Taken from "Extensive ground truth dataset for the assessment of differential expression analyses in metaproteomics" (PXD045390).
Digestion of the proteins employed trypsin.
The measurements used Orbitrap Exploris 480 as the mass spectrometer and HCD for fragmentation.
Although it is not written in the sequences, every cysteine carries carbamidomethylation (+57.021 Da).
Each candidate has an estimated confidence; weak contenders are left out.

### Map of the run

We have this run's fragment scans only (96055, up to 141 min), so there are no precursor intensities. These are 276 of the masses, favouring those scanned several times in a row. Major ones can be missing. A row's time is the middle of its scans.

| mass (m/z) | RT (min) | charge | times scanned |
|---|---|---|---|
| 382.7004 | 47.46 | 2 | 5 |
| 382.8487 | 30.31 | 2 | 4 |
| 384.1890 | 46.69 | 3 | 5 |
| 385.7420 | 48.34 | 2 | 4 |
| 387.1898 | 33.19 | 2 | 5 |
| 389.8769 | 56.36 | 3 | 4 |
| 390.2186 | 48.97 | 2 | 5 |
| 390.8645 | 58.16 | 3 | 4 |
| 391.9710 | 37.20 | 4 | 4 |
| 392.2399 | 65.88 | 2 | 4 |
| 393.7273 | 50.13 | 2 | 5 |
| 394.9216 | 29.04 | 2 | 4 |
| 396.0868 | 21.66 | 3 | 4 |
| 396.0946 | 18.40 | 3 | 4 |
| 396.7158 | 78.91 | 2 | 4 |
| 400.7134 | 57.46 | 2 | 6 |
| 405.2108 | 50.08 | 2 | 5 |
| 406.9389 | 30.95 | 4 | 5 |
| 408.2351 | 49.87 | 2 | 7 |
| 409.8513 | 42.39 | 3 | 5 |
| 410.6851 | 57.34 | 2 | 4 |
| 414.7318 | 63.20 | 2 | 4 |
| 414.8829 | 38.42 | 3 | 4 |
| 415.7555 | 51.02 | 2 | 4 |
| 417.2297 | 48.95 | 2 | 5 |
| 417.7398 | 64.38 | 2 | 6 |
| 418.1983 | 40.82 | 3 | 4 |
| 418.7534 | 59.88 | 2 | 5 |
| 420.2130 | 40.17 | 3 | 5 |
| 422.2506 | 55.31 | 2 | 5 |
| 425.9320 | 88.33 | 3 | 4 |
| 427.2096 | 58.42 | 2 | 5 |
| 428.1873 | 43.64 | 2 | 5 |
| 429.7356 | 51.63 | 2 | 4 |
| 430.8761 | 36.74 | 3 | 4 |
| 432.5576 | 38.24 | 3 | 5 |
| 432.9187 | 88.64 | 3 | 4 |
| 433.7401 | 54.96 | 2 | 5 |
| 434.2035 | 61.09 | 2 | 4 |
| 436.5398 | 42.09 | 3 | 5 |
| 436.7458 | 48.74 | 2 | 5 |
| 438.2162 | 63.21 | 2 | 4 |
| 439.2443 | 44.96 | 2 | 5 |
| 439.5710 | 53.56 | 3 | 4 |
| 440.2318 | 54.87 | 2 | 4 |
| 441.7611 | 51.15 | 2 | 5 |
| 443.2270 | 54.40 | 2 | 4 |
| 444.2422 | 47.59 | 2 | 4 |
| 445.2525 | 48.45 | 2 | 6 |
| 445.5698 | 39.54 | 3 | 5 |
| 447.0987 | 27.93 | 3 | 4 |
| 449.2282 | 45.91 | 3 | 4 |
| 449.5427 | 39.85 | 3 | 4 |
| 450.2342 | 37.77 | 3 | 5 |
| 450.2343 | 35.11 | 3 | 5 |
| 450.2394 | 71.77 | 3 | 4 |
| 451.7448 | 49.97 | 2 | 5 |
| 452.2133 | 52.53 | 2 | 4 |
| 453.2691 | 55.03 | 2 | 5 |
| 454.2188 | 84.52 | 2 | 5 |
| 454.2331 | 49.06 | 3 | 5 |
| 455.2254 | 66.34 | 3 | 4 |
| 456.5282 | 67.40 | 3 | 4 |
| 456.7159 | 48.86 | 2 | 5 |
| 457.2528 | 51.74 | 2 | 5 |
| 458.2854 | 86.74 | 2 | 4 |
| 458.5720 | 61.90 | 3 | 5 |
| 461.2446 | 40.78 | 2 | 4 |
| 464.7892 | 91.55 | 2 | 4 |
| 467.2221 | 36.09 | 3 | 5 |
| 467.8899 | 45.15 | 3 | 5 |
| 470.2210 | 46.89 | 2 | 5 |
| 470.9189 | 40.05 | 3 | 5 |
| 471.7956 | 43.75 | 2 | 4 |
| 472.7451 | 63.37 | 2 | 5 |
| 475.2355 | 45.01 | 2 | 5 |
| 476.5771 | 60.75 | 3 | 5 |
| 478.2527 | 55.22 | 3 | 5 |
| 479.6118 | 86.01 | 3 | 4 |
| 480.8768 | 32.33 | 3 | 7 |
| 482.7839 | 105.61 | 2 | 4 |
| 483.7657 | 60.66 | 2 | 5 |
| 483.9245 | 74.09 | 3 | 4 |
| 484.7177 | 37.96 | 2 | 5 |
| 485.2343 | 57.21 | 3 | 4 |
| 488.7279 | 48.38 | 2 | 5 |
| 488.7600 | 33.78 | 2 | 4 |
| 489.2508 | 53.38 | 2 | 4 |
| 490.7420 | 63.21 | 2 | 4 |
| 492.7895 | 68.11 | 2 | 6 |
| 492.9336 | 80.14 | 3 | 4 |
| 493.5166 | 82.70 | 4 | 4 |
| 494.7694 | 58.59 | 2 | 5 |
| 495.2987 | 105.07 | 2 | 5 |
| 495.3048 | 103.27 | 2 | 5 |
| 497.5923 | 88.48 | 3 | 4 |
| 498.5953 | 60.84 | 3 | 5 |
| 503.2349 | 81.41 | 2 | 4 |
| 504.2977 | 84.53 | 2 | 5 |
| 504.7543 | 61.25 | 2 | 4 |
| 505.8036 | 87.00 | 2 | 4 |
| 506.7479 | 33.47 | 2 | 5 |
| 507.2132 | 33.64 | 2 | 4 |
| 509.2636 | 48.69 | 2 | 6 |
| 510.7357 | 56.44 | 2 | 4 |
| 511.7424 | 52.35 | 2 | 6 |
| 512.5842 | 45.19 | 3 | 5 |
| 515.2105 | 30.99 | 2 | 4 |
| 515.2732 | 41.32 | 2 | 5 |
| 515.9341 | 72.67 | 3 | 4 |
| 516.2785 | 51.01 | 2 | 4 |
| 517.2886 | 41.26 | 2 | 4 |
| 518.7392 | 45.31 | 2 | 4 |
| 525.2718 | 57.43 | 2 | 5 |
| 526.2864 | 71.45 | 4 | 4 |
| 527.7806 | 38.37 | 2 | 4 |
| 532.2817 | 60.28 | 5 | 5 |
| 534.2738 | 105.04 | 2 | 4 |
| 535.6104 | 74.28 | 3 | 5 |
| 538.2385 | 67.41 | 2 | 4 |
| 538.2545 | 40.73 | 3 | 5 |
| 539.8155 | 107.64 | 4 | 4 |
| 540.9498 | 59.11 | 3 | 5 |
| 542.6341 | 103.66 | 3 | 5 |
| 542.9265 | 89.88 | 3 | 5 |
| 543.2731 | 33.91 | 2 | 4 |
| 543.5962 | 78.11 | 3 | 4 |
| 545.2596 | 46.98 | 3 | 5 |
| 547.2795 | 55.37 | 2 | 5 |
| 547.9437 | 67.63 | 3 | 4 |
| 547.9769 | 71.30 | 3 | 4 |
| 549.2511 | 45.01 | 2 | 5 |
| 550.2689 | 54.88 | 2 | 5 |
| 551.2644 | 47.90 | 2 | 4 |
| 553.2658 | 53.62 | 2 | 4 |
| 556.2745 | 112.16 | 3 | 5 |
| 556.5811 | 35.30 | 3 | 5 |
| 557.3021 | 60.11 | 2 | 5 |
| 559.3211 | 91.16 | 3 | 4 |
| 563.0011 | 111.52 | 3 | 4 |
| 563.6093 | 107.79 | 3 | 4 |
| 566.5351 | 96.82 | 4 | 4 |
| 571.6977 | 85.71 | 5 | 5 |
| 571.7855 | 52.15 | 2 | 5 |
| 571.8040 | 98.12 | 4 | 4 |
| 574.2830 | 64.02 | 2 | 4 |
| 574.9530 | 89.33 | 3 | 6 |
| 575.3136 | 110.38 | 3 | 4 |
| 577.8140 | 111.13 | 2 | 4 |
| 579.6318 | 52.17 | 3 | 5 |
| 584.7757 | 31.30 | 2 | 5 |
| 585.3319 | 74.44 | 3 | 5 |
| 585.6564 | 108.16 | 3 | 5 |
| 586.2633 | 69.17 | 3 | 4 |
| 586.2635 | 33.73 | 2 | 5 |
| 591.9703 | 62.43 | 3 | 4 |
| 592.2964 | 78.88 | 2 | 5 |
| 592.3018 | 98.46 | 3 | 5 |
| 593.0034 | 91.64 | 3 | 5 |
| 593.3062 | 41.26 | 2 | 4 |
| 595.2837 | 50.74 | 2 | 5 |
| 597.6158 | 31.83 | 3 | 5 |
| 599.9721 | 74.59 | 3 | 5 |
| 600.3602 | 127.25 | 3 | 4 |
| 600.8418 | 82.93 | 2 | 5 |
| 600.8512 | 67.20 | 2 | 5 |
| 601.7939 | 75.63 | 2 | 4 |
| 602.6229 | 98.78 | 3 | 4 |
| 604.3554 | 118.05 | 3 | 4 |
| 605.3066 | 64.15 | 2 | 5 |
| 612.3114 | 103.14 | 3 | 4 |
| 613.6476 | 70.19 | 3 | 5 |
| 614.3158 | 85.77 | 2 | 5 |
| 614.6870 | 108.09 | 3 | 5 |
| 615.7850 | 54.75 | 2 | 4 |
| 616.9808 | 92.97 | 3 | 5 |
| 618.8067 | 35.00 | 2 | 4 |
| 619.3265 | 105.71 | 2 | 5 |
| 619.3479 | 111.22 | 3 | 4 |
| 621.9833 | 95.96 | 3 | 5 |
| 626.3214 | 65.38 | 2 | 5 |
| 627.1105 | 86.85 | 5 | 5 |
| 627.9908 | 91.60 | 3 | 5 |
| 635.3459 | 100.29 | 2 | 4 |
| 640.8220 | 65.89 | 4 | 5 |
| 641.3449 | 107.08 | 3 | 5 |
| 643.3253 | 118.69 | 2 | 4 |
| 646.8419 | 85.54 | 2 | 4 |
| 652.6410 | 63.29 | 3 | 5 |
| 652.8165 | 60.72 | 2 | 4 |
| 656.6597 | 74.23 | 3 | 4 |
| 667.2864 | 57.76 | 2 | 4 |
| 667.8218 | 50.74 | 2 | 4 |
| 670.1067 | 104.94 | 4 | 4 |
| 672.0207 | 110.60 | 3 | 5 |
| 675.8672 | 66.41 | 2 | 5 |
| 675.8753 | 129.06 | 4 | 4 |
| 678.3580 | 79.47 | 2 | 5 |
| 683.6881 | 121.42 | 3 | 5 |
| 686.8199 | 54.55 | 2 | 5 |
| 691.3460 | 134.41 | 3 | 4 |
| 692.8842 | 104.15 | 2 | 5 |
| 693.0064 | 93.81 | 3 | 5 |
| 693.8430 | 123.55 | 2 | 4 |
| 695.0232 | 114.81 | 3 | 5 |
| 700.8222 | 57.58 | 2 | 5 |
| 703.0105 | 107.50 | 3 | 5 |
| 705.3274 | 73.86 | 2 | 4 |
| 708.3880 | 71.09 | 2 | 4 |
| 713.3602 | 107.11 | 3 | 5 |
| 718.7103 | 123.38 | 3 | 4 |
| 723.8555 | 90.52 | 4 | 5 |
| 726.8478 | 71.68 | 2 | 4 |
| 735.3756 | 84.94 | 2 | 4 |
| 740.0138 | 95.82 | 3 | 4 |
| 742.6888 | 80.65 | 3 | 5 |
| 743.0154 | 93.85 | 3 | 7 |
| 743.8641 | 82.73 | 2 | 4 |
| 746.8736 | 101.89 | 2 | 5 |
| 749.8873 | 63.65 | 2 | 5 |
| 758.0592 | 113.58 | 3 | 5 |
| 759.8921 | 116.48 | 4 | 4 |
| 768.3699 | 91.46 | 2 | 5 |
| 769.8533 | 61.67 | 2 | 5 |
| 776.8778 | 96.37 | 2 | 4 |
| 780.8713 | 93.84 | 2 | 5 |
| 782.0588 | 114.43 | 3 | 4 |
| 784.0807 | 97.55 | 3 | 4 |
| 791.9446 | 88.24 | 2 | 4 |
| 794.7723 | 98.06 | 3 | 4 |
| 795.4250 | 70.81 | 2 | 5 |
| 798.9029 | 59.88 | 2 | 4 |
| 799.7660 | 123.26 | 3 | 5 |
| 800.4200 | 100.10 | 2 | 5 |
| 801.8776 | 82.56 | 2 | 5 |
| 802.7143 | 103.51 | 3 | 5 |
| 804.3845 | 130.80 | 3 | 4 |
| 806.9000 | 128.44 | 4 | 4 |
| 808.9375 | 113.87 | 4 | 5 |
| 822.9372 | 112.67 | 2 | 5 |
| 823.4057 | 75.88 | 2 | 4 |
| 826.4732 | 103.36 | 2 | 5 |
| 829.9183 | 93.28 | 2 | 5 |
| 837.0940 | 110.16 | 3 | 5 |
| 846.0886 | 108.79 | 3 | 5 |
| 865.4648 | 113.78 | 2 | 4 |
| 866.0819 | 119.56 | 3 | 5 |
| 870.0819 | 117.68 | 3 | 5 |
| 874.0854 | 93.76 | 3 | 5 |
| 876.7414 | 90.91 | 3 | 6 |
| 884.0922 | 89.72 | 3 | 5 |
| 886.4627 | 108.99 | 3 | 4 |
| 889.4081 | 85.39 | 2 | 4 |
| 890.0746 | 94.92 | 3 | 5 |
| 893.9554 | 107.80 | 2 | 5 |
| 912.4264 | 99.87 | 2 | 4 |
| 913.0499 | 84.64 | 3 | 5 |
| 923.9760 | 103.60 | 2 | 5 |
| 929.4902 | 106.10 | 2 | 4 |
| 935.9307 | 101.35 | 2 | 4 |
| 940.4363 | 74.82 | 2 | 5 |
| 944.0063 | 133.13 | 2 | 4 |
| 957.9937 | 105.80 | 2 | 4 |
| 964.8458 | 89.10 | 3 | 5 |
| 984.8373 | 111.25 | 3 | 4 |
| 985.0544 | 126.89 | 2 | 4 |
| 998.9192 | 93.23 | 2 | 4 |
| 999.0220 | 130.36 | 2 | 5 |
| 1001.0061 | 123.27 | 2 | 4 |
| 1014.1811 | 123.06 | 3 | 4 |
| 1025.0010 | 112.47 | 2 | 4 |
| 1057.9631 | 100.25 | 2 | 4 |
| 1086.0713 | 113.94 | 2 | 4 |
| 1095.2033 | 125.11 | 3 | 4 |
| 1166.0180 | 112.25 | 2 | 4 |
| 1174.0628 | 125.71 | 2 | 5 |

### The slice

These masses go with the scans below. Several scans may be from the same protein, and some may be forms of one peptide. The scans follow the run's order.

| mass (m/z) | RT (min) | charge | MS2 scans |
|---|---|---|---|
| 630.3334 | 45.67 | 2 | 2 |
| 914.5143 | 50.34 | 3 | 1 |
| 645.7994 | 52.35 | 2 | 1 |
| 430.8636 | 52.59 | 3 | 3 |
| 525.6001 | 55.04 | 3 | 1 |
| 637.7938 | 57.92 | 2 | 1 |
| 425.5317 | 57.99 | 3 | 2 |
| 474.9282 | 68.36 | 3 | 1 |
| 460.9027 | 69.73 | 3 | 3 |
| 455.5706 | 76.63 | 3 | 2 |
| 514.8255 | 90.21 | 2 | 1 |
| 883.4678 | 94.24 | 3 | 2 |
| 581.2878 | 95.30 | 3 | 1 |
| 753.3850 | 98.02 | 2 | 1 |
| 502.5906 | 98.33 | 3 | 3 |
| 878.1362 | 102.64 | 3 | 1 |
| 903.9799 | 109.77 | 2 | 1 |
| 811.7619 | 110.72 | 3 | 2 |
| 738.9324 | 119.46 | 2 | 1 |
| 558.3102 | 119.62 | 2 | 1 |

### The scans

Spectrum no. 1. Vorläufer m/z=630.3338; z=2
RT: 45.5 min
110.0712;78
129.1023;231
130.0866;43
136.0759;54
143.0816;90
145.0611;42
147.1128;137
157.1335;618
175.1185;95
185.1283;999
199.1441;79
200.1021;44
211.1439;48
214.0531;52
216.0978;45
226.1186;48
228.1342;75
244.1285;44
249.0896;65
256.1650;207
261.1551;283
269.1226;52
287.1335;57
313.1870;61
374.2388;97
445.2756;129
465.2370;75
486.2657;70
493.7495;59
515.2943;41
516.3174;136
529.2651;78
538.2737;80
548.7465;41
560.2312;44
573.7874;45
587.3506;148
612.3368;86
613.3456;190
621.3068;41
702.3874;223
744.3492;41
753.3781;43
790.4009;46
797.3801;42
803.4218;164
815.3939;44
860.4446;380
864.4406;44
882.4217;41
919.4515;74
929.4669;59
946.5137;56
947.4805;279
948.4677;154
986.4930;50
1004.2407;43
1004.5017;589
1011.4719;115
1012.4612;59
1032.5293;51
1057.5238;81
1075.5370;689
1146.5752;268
Assigned peaks:
mz,ion
129.1023,y1-H2O
130.0866,y1-NH3
143.0816,internal AA
145.0611,internal GS
147.1128,y1
157.1335,a2
185.1283,b2
200.1021,internal AAG
216.0978,internal AGS
228.1342,internal IN
244.1285,y2-NH3
256.1650,b3
261.1551,y2
287.1335,internal AAGS
313.1870,b4
374.2388,y3
445.2756,y4
465.2370,y10-H2O 2+
493.7495,y11-H2O 2+
516.3174,y5
529.2651,y12-H2O 2+
538.2737,y12 2+
573.7874,y13 2+
587.3506,y6
744.3492,b9
797.3801,b10-H2O
803.4218,y8
815.3939,b10
860.4446,y9
929.4669,y10-H2O
947.4805,y10
986.4930,y11-H2O
1004.5017,y11
1057.5238,y12-H2O
1075.5370,y12
1146.5752,y13
Leading candidate: IAAGSGTDAAAINK
Estimated probability: 0.99
Protein: Signal recognition particle protein (ffh, Q1MAK7, Rhizobium johnstonii)

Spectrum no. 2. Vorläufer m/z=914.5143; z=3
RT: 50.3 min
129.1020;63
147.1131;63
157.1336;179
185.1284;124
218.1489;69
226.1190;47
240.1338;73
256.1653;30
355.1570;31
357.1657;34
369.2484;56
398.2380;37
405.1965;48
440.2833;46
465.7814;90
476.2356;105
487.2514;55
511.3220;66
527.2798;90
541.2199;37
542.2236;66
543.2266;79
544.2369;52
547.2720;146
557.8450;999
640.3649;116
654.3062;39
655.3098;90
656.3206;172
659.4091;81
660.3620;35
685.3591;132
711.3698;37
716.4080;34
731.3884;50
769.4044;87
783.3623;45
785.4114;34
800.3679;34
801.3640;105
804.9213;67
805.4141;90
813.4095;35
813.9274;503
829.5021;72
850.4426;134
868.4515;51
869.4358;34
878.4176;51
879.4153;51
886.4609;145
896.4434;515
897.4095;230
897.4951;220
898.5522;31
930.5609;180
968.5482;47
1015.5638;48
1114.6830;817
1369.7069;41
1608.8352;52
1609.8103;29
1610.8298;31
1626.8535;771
Assigned peaks: no assignments
Leading candidate: none found

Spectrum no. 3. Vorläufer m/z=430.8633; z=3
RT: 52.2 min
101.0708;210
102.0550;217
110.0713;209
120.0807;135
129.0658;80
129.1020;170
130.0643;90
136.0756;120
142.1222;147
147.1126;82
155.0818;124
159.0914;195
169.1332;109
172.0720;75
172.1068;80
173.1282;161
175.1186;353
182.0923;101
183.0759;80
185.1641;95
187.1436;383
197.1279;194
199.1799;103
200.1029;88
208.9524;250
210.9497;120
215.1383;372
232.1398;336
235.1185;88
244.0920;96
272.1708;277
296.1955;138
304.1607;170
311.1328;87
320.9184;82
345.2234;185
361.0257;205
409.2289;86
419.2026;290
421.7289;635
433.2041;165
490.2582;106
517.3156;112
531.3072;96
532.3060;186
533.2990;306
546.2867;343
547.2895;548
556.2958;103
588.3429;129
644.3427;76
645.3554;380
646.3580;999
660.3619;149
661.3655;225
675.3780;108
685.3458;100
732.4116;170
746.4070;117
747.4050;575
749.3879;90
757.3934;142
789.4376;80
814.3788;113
Assigned peaks:
mz,ion
102.0550,E immonium
110.0713,H immonium
120.0807,F immonium
175.1186,y1
272.1708,y2
409.2289,y3
556.2958,y4
685.3458,y5
814.3788,y6
Leading candidate: M(ox)SELEEFHPR
Estimated probability: 0.90
Protein: Signal recognition particle protein (ffh, Q1MAK7, Rhizobium johnstonii)

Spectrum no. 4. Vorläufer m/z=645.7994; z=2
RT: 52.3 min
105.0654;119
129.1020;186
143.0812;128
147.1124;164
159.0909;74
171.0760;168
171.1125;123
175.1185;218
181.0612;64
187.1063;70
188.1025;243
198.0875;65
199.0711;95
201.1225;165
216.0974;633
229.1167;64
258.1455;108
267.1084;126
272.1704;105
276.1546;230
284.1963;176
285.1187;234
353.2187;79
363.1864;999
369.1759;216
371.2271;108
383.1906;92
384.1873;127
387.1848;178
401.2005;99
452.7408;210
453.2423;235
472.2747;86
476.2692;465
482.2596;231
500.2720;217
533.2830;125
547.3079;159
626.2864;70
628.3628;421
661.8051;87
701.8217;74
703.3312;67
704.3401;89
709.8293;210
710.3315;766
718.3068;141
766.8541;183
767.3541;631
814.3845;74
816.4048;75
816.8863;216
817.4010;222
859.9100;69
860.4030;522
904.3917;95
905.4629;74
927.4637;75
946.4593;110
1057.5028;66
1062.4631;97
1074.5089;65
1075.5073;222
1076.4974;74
Same neutral mass as scan 3, in a different charge state and at about the same time. Shared peaks include scan 3's y1, y2 and y6.
Assigned peaks:
mz,ion
171.0760,b2-CH4SO
175.1185,y1
272.1704,y2
814.3845,y6
927.4637,y7
Leading candidate: M(ox)SELEEFHPR
Estimated probability: 0.55
Could also be: YDDFVSSISEK at M+1, 0.15
More than one sequence is compatible with the scan.
Protein: Signal recognition particle protein (ffh, Q1MAK7, Rhizobium johnstonii), if the peptide is right

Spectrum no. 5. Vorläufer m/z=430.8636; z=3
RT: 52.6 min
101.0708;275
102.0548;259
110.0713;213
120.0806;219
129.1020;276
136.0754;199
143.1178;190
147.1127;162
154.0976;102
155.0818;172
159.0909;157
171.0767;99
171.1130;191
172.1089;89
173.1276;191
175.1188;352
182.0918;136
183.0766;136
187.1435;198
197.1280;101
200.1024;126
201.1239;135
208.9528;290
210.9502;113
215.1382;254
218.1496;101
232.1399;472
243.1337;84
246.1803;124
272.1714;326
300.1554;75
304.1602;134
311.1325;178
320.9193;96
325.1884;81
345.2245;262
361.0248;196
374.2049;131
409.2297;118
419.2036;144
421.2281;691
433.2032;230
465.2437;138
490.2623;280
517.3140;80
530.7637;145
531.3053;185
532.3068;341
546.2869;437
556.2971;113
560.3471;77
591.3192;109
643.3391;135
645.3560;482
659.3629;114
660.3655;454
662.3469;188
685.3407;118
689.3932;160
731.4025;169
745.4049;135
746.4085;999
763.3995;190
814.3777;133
The same precursor as scan 3 and at about the same time. The peaks in common include that scan's y1, y2, y3, y4, y5 and y6.
Assigned peaks:
mz,ion
102.0548,E immonium
110.0713,H immonium
120.0806,F immonium
171.0767,b2-CH4SO
175.1188,y1
272.1714,y2
409.2297,y3
556.2971,y4
685.3407,y5
814.3777,y6
Leading candidate: M(ox)SELEEFHPR
Estimated probability: 0.90
Protein: Signal recognition particle protein (ffh, Q1MAK7, Rhizobium johnstonii)

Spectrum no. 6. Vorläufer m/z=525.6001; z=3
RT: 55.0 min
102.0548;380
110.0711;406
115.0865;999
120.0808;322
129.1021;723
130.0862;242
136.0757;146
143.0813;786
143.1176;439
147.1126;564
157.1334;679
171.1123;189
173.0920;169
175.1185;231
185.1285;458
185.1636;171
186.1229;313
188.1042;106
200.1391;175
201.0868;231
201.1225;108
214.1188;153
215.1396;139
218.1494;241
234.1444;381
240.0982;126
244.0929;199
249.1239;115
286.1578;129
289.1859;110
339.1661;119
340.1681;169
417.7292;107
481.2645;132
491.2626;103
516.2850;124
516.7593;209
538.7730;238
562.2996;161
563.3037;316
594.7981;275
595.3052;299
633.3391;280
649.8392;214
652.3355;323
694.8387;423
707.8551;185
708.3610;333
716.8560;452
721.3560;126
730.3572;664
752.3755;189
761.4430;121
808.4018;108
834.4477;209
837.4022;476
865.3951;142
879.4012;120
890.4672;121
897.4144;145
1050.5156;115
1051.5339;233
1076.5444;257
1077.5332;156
Assigned peaks:
mz,ion
102.0548,E immonium
115.0865,a2
129.1021,y1-H2O
130.0862,y1-NH3
143.0813,b2
147.1126,y1
200.1391,y2-H2O
201.1225,y2-NH3
214.1188,internal AAA
218.1494,y2
289.1859,y3
481.2645,y10 2+
491.2626,y5
538.7730,y11 2+
562.2996,y6
633.3391,y7
652.3355,y13 2+
707.8551,y14-H2O 2+
716.8560,y14 2+
752.3755,y15 2+
890.4672,y9
1076.5444,y11
Leading candidate: AAENIDAEKAAAMAAK
Estimated probability: 0.99
Protein: Signal recognition particle protein (ffh, Q1MAK7, Rhizobium johnstonii)

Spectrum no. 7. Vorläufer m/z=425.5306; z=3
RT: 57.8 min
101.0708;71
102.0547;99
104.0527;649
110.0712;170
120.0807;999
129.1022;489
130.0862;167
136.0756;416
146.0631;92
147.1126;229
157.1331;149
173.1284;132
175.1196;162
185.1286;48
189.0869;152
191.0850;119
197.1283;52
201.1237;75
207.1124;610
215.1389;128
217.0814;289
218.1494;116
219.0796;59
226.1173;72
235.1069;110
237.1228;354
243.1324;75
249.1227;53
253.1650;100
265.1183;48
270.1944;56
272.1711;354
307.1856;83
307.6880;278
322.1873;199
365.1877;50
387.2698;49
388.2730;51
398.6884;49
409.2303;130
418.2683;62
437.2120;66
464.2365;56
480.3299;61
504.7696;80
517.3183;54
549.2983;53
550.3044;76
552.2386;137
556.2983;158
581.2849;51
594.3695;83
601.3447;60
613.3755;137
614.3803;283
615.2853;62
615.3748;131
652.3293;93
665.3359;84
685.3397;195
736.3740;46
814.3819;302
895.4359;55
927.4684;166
Against scan 3, this peptide measures about 16.00 Da lighter. Shared peaks include that scan's y1, y2, y3, y4, y5 and y6.
Assigned peaks:
mz,ion
102.0547,E immonium
104.0527,M immonium
110.0712,H immonium
120.0807,F immonium
175.1196,y1
191.0850,a2
219.0796,b2
272.1711,y2
398.6884,y6-H2O 2+
409.2303,y3
464.2365,y7 2+
556.2983,y4
685.3397,y5
814.3819,y6
927.4684,y7
Leading candidate: MSELEEFHPR
Estimated probability: 0.99
Protein: Signal recognition particle protein (ffh, Q1MAK7, Rhizobium johnstonii)

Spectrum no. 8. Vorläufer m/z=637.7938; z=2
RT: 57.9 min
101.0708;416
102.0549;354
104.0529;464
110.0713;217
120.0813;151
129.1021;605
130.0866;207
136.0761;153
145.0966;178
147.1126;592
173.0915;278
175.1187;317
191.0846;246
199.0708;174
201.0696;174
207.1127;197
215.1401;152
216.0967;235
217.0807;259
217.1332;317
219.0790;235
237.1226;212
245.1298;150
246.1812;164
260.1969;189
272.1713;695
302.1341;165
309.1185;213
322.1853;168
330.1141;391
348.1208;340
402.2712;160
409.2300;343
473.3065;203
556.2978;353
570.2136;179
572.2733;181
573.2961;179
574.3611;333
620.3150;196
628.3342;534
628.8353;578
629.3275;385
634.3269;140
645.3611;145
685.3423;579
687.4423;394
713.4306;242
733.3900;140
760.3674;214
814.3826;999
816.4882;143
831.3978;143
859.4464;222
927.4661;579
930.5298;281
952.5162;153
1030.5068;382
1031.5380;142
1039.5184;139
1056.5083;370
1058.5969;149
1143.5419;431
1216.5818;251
Same neutral mass as scan 7, at another charge and at about the same time. Recurring here: that scan's b2, y1, y2, y3, y4, y5, y6 and y7.
Assigned peaks:
mz,ion
102.0549,E immonium
104.0529,M immonium
110.0713,H immonium
120.0813,F immonium
175.1187,y1
191.0846,a2
201.0696,b2-H2O
219.0790,b2
272.1713,y2
330.1141,b3-H2O
348.1208,b3
409.2300,y3
556.2978,y4
572.2733,y9 2+
685.3423,y5
814.3826,y6
927.4661,y7
1056.5083,y8
1143.5419,y9
Leading candidate: MSELEEFHPR
Estimated probability: 0.99
Protein: Signal recognition particle protein (ffh, Q1MAK7, Rhizobium johnstonii)
Further peaks fit a co-eluting peptide: QSQNELTAAALK, 2+, precursor 637.34. Ions: y1 147.1126, b2 216.0967, y2 260.1969, y4 402.2712, y5 473.3065, y7 687.4423, y9 930.5298

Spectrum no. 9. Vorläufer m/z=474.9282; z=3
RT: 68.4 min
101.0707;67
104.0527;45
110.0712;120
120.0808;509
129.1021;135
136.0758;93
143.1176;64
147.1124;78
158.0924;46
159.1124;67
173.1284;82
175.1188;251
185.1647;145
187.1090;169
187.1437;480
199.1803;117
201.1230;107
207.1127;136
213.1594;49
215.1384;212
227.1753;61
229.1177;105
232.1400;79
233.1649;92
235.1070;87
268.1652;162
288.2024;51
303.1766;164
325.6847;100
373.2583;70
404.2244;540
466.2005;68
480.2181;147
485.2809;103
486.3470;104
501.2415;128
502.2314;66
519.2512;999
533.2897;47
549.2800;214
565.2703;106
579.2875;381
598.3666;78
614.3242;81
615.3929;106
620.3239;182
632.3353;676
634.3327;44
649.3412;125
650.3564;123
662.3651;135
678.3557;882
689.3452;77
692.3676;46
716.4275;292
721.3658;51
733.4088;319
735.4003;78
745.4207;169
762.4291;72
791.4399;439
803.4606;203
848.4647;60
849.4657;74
Assigned peaks:
mz,ion
110.0712,H immonium
143.1176,a2
158.0924,y1-NH3
175.1188,y1
185.1647,internal VI-CO
199.1803,internal IL-CO
201.1230,internal LD-CO
213.1594,internal VI
227.1753,internal IL
229.1177,internal LD
232.1400,y2
303.1766,y3
404.2244,y4
480.2181,b5
501.2415,y5-H2O
519.2512,y5
579.2875,b6
614.3242,y6-H2O
632.3353,y6
650.3564,a7
678.3557,b7
745.4207,y7
791.4399,b8
Leading candidate: LGGHDVVILDTAGR
Estimated probability: 0.99
Protein: Signal recognition particle protein (ffh, Q1MAK7, Rhizobium johnstonii)

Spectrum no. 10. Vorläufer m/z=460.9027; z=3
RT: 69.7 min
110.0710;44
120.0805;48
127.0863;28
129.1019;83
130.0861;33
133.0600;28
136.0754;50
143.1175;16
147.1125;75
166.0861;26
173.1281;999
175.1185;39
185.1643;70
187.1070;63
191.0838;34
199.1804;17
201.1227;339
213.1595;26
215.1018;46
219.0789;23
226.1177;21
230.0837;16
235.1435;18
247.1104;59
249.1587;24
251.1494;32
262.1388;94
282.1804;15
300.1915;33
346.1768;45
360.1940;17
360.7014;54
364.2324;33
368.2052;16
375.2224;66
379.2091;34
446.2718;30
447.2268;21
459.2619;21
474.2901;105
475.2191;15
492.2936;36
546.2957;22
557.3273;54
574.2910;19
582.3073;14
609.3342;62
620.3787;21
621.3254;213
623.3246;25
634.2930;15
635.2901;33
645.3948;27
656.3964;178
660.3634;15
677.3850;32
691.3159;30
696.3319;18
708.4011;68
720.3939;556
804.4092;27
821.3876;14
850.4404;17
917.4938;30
Assigned peaks:
mz,ion
120.0805,F immonium
175.1185,y1
191.0838,a2
219.0789,b2
226.1177,b3-CH4SO
368.2052,y6 2+
379.2091,y3
492.2936,y4
546.2957,y10 2+
620.3787,y5
850.4404,y7
Leading candidate: M(ox)AAAGLDDKLFGR
Estimated probability: 0.90
Protein: Signal recognition particle protein (ffh, Q1MAK7, Rhizobium johnstonii)
Further peaks fit a co-eluting peptide: SLVM(ox)VLDK, 2+, precursor 460.76. Ions: y1 147.1125, b2 201.1227, y2 262.1388, b3 300.1915, y3 375.2224, b4 447.2268, y4 474.2901, y5 621.3254, y6 720.3939

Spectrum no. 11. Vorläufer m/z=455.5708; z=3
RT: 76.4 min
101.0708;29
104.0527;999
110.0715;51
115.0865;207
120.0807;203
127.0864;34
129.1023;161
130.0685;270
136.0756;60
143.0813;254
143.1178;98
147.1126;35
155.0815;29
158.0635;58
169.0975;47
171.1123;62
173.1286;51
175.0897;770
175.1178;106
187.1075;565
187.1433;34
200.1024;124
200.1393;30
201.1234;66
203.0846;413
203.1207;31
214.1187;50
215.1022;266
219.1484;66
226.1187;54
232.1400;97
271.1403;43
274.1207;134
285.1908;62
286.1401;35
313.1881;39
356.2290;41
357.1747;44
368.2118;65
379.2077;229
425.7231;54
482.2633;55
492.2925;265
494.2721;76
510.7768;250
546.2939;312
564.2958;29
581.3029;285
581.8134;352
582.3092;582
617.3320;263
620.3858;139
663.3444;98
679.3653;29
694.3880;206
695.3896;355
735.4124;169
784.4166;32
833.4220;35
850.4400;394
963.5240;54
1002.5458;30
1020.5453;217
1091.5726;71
Relative to scan 10, the neutral mass is about 16.00 Da lighter. The peaks in common include scan 10's y1, y3, y4, y5, y6 2+, y7 and y10 2+. Moved by the same mass: that scan's b2 to 203.0846.
Assigned peaks:
mz,ion
104.0527,M immonium
115.0865,internal AA-CO
120.0807,F immonium
143.0813,internal AA
143.1178,internal GL-CO
171.1123,internal GL
175.0897,a2
175.1178,y1
200.1024,internal AAG
203.0846,b2
214.1187,internal AAA
232.1400,y2
271.1403,internal AAAG
274.1207,b3
286.1401,internal GLD
313.1881,internal AAGL
357.1747,internal AGLD
368.2118,y6 2+
379.2077,y3
425.7231,y7 2+
482.2633,y8 2+
492.2925,y4
510.7768,y9 2+
546.2939,y10 2+
581.8134,y11 2+
617.3320,y12 2+
620.3858,y5
735.4124,y6
850.4400,y7
963.5240,y8
1020.5453,y9
1091.5726,y10
Leading candidate: MAAAGLDDKLFGR
Estimated probability: 0.99
Protein: Signal recognition particle protein (ffh, Q1MAK7, Rhizobium johnstonii)

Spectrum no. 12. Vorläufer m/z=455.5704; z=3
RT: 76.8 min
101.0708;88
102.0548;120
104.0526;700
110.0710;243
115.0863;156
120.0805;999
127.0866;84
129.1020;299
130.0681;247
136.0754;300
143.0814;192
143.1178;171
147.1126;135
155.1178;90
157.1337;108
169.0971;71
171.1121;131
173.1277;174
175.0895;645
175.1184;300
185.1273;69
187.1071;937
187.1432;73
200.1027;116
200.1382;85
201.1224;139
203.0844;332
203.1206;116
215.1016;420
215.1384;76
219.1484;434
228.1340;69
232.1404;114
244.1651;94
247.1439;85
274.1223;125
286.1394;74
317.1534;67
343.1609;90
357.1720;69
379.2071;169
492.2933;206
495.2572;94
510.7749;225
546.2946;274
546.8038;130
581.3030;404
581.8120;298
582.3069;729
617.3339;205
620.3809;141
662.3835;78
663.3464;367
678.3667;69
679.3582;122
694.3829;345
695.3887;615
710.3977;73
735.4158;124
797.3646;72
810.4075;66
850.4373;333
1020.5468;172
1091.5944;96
The same precursor as scan 11 and at about the same time. Shared peaks include that scan's y6, y7, y9, y9 2+, y10, y10 2+, y11 2+ and y12 2+.
Assigned peaks:
mz,ion
104.0526,M immonium
120.0805,F immonium
175.0895,a2
175.1184,y1
200.1027,internal AAG
203.0844,b2
232.1404,y2
274.1223,b3
286.1394,internal GLD
379.2071,y3
492.2933,y4
510.7749,y9 2+
546.2946,y10 2+
581.8120,y11 2+
617.3339,y12 2+
620.3809,y5
735.4158,y6
850.4373,y7
1020.5468,y9
1091.5944,y10
Leading candidate: MAAAGLDDKLFGR
Estimated probability: 0.99
Protein: Signal recognition particle protein (ffh, Q1MAK7, Rhizobium johnstonii)

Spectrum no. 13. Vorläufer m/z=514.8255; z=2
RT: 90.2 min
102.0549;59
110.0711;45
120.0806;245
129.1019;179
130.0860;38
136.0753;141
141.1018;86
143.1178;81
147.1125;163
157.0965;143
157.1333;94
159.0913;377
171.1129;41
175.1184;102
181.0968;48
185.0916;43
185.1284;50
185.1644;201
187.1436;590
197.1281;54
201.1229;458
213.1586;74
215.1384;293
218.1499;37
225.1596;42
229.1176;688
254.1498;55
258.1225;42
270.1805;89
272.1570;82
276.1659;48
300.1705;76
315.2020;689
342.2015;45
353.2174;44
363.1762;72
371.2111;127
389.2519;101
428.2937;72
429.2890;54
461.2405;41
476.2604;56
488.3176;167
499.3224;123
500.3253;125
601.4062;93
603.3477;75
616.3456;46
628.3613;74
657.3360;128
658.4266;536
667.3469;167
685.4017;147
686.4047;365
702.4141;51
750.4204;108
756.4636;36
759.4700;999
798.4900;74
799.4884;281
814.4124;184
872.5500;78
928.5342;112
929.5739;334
Assigned peaks:
mz,ion
129.1019,a2
157.0965,b2
175.1184,y1
270.1805,b3
276.1659,y2
353.2174,b4-H2O
389.2519,y3
488.3176,y4
601.4062,y5
658.4266,y6
759.4700,y7
872.5500,y8
929.5739,y9
Leading candidate: VGITGLVLTR
Estimated probability: 0.99
Protein: Signal recognition particle protein (ffh, Q1MAK7, Rhizobium johnstonii)
Further peaks fit a co-eluting peptide: VEIWAIPAK, 2+, precursor 513.80. Ions: y1 147.1125, y2 218.1499, b2 229.1176, y3 315.2020, b3 342.2015, y5 499.3224, y6 685.4017, y7 798.4900

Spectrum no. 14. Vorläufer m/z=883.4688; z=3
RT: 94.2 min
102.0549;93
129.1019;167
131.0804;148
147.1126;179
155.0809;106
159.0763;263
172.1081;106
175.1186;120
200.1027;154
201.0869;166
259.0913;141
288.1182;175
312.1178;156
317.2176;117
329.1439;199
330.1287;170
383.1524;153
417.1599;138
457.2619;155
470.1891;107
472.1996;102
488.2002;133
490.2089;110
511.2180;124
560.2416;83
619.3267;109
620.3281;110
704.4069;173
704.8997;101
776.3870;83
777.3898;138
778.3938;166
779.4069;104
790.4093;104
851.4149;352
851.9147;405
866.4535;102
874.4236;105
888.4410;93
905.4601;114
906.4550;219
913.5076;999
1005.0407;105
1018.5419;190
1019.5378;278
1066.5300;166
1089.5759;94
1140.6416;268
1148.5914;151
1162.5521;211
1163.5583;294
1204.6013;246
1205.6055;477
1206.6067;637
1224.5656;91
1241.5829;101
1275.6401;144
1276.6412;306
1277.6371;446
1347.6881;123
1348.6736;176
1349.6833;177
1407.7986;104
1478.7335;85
Assigned peaks:
mz,ion
102.0549,E immonium
129.1019,y1-H2O
147.1126,y1
172.1081,a2
200.1027,b2
312.1178,b3-NH3
329.1439,b3
383.1524,b4-NH3
457.2619,y11 2+
511.2180,b6-NH3
704.4069,y17 2+
906.4550,b10-NH3
913.5076,y11
1019.5378,b12-H2O
1089.5759,y26 2+
1140.6416,y14
1224.5656,b14-NH3
1241.5829,b14
1407.7986,y17
Leading candidate: QAEAAGLGKPGGGM(ox)PGLGGLPGGLSGLGGAK
Estimated probability: 0.60
Protein: Signal recognition particle protein (ffh, Q1MAK7, Rhizobium johnstonii), if the peptide is right

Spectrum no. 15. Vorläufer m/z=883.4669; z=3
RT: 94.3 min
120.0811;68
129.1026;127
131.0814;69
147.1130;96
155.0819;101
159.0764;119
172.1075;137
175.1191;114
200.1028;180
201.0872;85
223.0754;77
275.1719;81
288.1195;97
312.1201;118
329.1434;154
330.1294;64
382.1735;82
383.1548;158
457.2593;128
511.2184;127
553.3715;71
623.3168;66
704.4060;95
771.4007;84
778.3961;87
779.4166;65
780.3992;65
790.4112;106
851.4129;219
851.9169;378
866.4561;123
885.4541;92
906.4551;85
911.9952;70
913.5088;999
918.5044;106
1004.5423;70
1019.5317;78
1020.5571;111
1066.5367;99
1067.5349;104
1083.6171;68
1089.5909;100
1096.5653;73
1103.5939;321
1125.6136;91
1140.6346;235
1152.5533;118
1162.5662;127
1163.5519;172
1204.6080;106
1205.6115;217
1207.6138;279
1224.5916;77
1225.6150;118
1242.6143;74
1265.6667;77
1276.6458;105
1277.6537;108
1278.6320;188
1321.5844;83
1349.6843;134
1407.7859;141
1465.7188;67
Assigned peaks:
mz,ion
129.1026,y1-H2O
147.1130,y1
155.0819,internal PG
172.1075,a2
200.1028,b2
201.0872,internal AE
275.1719,y3
312.1201,b3-NH3
329.1434,b3
382.1735,b4-H2O
383.1548,b4-NH3
457.2593,y11 2+
511.2184,b6-NH3
623.3168,b7-H2O
704.4060,y17 2+
906.4551,b10-NH3
911.9952,y22 2+
913.5088,y11
1004.5423,y24 2+
1019.5317,b12-H2O
1083.6171,y13
1089.5909,y26 2+
1140.6346,y14
1207.6138,b29-NH3 2+
1224.5916,b14-NH3
1407.7859,y17
Leading candidate: QAEAAGLGKPGGGM(ox)PGLGGLPGGLSGLGGAK
Estimated probability: 0.90
Protein: Signal recognition particle protein (ffh, Q1MAK7, Rhizobium johnstonii)

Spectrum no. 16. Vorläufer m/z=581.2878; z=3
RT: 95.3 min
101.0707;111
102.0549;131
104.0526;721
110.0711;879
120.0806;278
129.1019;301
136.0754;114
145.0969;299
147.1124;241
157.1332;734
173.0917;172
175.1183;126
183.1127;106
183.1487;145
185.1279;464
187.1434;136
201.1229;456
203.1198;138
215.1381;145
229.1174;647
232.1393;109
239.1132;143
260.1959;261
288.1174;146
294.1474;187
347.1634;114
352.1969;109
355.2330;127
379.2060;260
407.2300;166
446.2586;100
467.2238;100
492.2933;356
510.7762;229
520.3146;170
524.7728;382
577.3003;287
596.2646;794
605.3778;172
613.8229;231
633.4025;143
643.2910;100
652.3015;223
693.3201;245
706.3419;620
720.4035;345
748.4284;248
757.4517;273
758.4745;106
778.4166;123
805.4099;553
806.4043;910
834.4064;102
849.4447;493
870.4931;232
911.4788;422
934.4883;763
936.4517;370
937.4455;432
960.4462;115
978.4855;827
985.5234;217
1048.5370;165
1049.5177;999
Assigned peaks:
mz,ion
102.0549,E immonium
104.0526,M immonium
110.0711,H immonium
129.1019,y1-H2O
147.1124,y1
239.1132,b2
260.1959,y2
347.1634,b6 2+
352.1969,b3
446.2586,y4
467.2238,b4
577.3003,y5
596.2646,b5
693.3201,b6
706.3419,y6
805.4099,y7
806.4043,b7
936.4517,y8
937.4455,b8
Leading candidate: THIDEPLMVEMADIK
Estimated probability: 0.99
Protein: Signal recognition particle protein (ffh, Q1MAK7, Rhizobium johnstonii)
Further peaks fit a co-eluting peptide: IDGEDLLIM(ox)K, 2+, precursor 581.80. Ions: b2 229.1174, y2 294.1474, y3 407.2300, y4 520.3146, y5 633.4025, b6 643.2910, y6 748.4284, y8 934.4883, y9 1049.5177

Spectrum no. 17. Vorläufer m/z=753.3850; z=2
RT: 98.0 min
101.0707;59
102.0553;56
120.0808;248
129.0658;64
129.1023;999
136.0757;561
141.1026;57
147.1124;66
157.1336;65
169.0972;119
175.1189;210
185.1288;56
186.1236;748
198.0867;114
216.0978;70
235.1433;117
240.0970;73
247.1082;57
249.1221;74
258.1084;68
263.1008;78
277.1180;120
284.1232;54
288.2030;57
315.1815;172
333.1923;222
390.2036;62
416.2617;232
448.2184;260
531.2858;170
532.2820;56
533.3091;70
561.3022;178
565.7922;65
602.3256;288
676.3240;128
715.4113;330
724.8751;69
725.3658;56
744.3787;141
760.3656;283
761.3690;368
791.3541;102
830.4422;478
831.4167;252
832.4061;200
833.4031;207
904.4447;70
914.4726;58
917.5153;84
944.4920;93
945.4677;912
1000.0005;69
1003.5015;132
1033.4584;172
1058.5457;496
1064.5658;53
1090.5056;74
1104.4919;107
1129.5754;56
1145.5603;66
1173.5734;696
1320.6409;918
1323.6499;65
Assigned peaks:
mz,ion
101.0707,Q immonium
120.0808,F immonium
157.1336,internal LA-CO
169.0972,b2-NH3
175.1189,y1
185.1288,internal LA
186.1236,b2
263.1008,internal FD
288.2030,y2
315.1815,b3-H2O
333.1923,b3
416.2617,y3
448.2184,b4
531.2858,y4
533.3091,a5
561.3022,b5
602.3256,y5
676.3240,b6
715.4113,y6
724.8751,y12 2+
744.3787,precursor-H2O 2+
791.3541,b7
830.4422,y7
904.4447,b8
945.4677,y8
1058.5457,y9
1090.5056,b10
1173.5734,y10
1320.6409,y11
Leading candidate: GKFDLDDLADQLR
Estimated probability: 0.99
Protein: Signal recognition particle protein (ffh, Q1MAK7, Rhizobium johnstonii)

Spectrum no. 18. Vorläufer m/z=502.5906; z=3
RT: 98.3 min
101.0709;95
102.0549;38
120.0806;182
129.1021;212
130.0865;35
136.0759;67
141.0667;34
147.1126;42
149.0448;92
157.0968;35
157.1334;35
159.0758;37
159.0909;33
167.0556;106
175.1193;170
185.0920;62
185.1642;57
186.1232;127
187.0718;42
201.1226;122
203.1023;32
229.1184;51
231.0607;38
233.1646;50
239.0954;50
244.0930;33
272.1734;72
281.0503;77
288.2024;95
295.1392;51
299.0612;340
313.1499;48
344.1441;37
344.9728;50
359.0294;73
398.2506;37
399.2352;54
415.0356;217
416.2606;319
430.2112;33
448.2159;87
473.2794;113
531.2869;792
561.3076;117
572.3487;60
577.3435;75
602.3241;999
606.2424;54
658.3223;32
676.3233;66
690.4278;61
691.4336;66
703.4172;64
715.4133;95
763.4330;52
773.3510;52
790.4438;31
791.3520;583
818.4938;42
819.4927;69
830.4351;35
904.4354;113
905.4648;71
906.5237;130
The same neutral mass as scan 17, at another charge and at about the same time. The peaks in common include that scan's b8, y1, y2, y3, y4, y5, y6 and y7.
Assigned peaks:
mz,ion
101.0709,Q immonium
120.0806,F immonium
159.0758,internal AD-CO
175.1193,y1
186.1232,b2
187.0718,internal AD
201.1226,internal DL-CO
229.1184,internal DL
231.0607,internal DD
244.0930,internal DQ
288.2024,y2
344.1441,internal DLD
398.2506,y3-H2O
399.2352,y3-NH3
416.2606,y3
430.2112,b4-H2O
448.2159,b4
531.2869,y4
561.3076,b5
602.3241,y5
658.3223,b6-H2O
676.3233,b6
715.4133,y6
773.3510,b7-H2O
791.3520,b7
830.4351,y7
904.4354,b8
Leading candidate: GKFDLDDLADQLR
Estimated probability: 0.99
Protein: Signal recognition particle protein (ffh, Q1MAK7, Rhizobium johnstonii)

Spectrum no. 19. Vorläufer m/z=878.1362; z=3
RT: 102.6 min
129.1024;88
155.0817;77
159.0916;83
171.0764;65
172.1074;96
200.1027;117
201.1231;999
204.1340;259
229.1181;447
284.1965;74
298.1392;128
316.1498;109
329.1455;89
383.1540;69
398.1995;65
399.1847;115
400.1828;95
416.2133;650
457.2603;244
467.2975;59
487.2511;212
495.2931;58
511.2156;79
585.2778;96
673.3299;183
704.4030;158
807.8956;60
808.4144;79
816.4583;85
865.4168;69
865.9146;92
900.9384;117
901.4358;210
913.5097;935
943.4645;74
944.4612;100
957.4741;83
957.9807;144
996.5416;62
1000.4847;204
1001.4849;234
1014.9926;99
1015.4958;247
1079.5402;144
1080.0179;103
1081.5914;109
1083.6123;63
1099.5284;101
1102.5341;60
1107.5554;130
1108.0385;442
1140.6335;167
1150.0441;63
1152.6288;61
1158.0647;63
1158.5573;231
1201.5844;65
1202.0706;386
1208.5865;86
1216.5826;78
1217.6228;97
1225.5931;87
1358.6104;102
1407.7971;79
Relative to scan 15, the neutral mass is about 15.99 Da lighter. Shared peaks include scan 15's b2, b3, y11, y11 2+, y13, y14, y17 and y17 2+. Moved by the same mass, divided by the ion's charge: scan 15's y24 2+ to 996.5416, y26 2+ to 1081.5914.
Assigned peaks:
mz,ion
129.1024,y1-H2O
172.1074,a2
200.1027,b2
201.1231,y2-NH3
329.1455,b3
383.1540,b4-NH3
400.1828,b4
457.2603,y11 2+
495.2931,internal PGLGGL
511.2156,b6-NH3
704.4030,y17 2+
816.4583,y10
913.5097,y11
957.4741,b23-NH3 2+
957.9807,b23-NH3 2+ isotope
996.5416,y24 2+
1081.5914,y26 2+
1083.6123,y13
1140.6335,y14
1152.6288,y28 2+
1225.5931,b14
1407.7971,y17
Leading candidate: QAEAAGLGKPGGGMPGLGGLPGGLSGLGGAK
Estimated probability: 0.90
Protein: Signal recognition particle protein (ffh, Q1MAK7, Rhizobium johnstonii)
Further peaks fit a co-eluting peptide: DLSTGQDLADRIENTGGGGVWAPDGK, 3+, precursor 877.09. Ions: y2 204.1340, b2 229.1181, b3 316.1498, y4 416.2133, y5 487.2511, y6 673.3299, y10 943.4645, y11 1000.4847

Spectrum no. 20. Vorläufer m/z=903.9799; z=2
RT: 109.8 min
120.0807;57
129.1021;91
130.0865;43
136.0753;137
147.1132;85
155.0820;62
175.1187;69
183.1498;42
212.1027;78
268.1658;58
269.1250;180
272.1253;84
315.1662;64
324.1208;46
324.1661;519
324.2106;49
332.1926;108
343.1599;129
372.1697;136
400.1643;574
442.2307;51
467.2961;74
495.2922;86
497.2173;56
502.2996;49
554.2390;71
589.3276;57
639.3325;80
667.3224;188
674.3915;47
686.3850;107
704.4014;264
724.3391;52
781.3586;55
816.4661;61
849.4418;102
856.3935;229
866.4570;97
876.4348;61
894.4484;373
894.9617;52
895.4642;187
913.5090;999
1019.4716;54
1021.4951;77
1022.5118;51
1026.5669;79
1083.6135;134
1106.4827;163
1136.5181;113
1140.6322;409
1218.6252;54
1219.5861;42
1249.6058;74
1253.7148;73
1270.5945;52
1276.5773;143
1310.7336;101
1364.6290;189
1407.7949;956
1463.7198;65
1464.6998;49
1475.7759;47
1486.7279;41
Compared with scan 19, the neutral mass is about 825.44 Da lighter. Shared peaks include scan 19's y10, y11, y13, y14, y17 and y17 2+.
Assigned peaks:
mz,ion
129.1021,y1-H2O
130.0865,y1-NH3
147.1132,y1
155.0820,b2
212.1027,b3
268.1658,internal PGL
269.1250,b4
315.1662,y4-NH3
332.1926,y4
372.1697,a5
400.1643,b5
495.2922,internal PGLGGL
497.2173,b6
502.2996,y6
554.2390,b7
589.3276,y7
667.3224,b8
704.4014,y17 2+
724.3391,b9
781.3586,b10
816.4661,y10
866.4570,a11
876.4348,b11-H2O
894.4484,b11
894.9617,precursor-H2O 2+
895.4642,precursor-NH3 2+
913.5090,y11
1083.6135,y13
1140.6322,y14
1218.6252,b15
1253.7148,y15
1310.7336,y16
1407.7949,y17
1475.7759,b18
Leading candidate: PGGGMPGLGGLPGGLSGLGGAK
Estimated probability: 0.99
Protein: Signal recognition particle protein (ffh, Q1MAK7, Rhizobium johnstonii)

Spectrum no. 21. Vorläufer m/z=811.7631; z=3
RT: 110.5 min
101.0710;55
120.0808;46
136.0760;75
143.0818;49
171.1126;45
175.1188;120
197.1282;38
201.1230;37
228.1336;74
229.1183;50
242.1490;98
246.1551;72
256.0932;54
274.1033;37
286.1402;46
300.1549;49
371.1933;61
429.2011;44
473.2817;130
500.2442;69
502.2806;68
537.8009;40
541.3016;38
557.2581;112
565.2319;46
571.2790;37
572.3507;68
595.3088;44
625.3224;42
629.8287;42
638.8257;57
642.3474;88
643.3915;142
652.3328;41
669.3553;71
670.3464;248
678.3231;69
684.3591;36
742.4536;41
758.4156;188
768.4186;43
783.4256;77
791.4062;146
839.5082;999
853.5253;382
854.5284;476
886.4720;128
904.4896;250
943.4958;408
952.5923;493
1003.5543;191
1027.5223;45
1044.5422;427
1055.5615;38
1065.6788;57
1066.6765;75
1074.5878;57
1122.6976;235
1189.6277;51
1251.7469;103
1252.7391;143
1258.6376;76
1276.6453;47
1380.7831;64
Assigned peaks:
mz,ion
101.0710,Q immonium
175.1188,y1
246.1551,y2
256.0932,internal ADS-H2O
274.1033,internal ADS
286.1402,internal VAD
371.1933,y7-NH3 2+
473.2817,y4
502.2806,b9 2+
537.8009,b10 2+
565.2319,b5
572.3507,y5
595.3088,b11 2+
629.8287,b12-H2O 2+
638.8257,b12 2+
643.3915,y6
678.3231,b6
758.4156,y7
791.4062,b7
886.4720,y8
904.4896,b8
943.4958,y9
1003.5543,b9
1027.5223,y10-NH3
1044.5422,y10
1074.5878,b10
1189.6277,b11
1258.6376,b12-H2O
1276.6453,b12
Leading candidate: SNPHEILLVADSLTGQDAVNLAR
Estimated probability: 0.99
Protein: Signal recognition particle protein (ffh, Q1MAK7, Rhizobium johnstonii)

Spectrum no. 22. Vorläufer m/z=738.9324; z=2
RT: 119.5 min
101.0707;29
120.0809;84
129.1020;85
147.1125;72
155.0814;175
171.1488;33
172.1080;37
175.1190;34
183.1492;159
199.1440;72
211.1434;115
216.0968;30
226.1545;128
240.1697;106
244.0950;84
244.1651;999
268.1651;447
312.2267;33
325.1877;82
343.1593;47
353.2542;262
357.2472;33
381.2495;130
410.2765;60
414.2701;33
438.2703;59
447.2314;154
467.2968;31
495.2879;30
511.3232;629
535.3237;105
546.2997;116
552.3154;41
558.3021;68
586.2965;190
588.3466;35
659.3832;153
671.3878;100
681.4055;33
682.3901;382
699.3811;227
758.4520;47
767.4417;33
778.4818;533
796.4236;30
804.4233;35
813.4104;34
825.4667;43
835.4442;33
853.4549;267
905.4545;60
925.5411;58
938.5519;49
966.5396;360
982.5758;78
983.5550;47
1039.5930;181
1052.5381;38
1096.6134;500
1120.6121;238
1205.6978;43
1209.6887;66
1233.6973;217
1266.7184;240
Assigned peaks:
mz,ion
120.0809,F immonium
129.1020,y1-H2O
147.1125,y1
155.0814,internal PG
183.1492,a2
211.1434,b2
226.1545,y2-H2O
240.1697,a3
244.1651,y2
268.1651,b3
325.1877,internal PGLG
353.2542,a4
357.2472,y3
381.2495,b4
410.2765,a5
414.2701,y4
438.2703,b5
467.2968,a6
495.2879,b6
511.3232,y5
535.3237,internal PGLPGL
552.3154,b7
671.3878,a8
682.3901,y15 2+
699.3811,b8
778.4818,y8
835.4442,b10-H2O
853.4549,b10
925.5411,y9
966.5396,b11
982.5758,y10
1039.5930,y11
1096.6134,y12
1120.6121,b13
1205.6978,a14
1209.6887,y13
1233.6973,b14
1266.7184,y14
Leading candidate: LPGLGGGFPGLPGLPK
Estimated probability: 0.99
Protein: Signal recognition particle protein (ffh, Q1MAK7, Rhizobium johnstonii)
Further peaks fit a co-eluting peptide: NEVTQQLVLDADQVLVGTNR, 3+, precursor 738.06. Ions: y1 175.1190, b3 343.1593, y4 447.2314, y5 546.2997, y6 659.3832, y7 758.4520, b7 813.4104

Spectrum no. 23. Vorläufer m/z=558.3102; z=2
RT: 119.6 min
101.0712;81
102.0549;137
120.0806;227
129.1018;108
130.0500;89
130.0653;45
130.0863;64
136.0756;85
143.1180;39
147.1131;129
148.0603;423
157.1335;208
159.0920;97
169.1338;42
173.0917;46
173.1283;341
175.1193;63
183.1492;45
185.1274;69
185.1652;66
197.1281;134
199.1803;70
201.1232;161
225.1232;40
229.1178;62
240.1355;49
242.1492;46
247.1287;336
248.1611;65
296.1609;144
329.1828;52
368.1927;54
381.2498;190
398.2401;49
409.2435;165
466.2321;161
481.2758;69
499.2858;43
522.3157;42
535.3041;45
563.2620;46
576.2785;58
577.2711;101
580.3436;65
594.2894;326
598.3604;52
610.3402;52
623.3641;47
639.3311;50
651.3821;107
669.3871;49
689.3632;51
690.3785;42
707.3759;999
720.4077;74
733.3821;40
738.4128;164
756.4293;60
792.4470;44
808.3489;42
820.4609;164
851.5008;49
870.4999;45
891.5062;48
Assigned peaks:
mz,ion
101.0712,Q immonium
129.1018,y1-H2O
130.0863,y1-NH3
147.1131,y1
197.1281,a2
225.1232,b2
248.1611,y2
296.1609,b3
381.2498,a4
409.2435,b4
466.2321,y4
576.2785,y5-H2O
577.2711,y5-NH3
594.2894,y5
689.3632,y6-H2O
707.3759,y6
820.4609,y7
891.5062,y8
Leading candidate: (pyro)-QIAIIQSMTK
Estimated probability: 0.99
Protein: Signal recognition particle protein (ffh, Q1MAK7, Rhizobium johnstonii)
Further peaks fit a co-eluting peptide: TVGAGIVASIVE, 2+, precursor 558.32. Ions: y1 148.0603, b2 201.1232, y2 247.1287, b4 329.1828, b6 499.2858, b7 598.3604, b9 756.4293

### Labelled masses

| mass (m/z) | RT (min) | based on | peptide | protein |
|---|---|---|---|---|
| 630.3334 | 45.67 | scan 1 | IAAGSGTDAAAINK | ffh |
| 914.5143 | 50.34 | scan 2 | no label | - |
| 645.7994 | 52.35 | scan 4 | M(ox)SELEEFHPR (uncertain) | ffh, if the peptide is right |
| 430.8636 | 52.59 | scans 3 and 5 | M(ox)SELEEFHPR | ffh |
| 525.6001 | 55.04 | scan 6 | AAENIDAEKAAAMAAK | ffh |
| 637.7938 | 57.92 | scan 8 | MSELEEFHPR | ffh |
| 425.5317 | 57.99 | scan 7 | MSELEEFHPR | ffh |
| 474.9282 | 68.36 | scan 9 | LGGHDVVILDTAGR | ffh |
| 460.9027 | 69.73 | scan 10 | M(ox)AAAGLDDKLFGR | ffh |
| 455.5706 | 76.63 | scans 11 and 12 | MAAAGLDDKLFGR | ffh |
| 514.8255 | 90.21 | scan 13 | VGITGLVLTR | ffh |
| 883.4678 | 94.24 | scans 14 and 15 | QAEAAGLGKPGGGM(ox)PGLGGLPGGLSGLGGAK | ffh |
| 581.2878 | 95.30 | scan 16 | THIDEPLMVEMADIK | ffh |
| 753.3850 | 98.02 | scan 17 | GKFDLDDLADQLR | ffh |
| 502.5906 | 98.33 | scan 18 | GKFDLDDLADQLR | ffh |
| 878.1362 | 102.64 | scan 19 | QAEAAGLGKPGGGMPGLGGLPGGLSGLGGAK | ffh |
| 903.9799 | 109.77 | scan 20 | PGGGMPGLGGLPGGLSGLGGAK | ffh |
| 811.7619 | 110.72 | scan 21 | SNPHEILLVADSLTGQDAVNLAR | ffh |
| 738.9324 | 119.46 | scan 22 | LPGLGGGFPGLPGLPK | ffh |
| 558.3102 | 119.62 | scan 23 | (pyro)-QIAIIQSMTK | ffh |

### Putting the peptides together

- Scans 1, 3, 5, 6, 7, 8, 9, 10, 11, 12, 13, 15, 16, 17, 18, 19, 20, 21, 22 and 23: 13 peptides of Signal recognition particle protein (ffh, Q1MAK7, Rhizobium johnstonii). These scans cover residues 181-209, 212-234, 240-249, 279-288, 307-322, 326-338, 363-385, 402-415 and 480-526 of its 528 residues. Scans 4 and 14 may belong here too.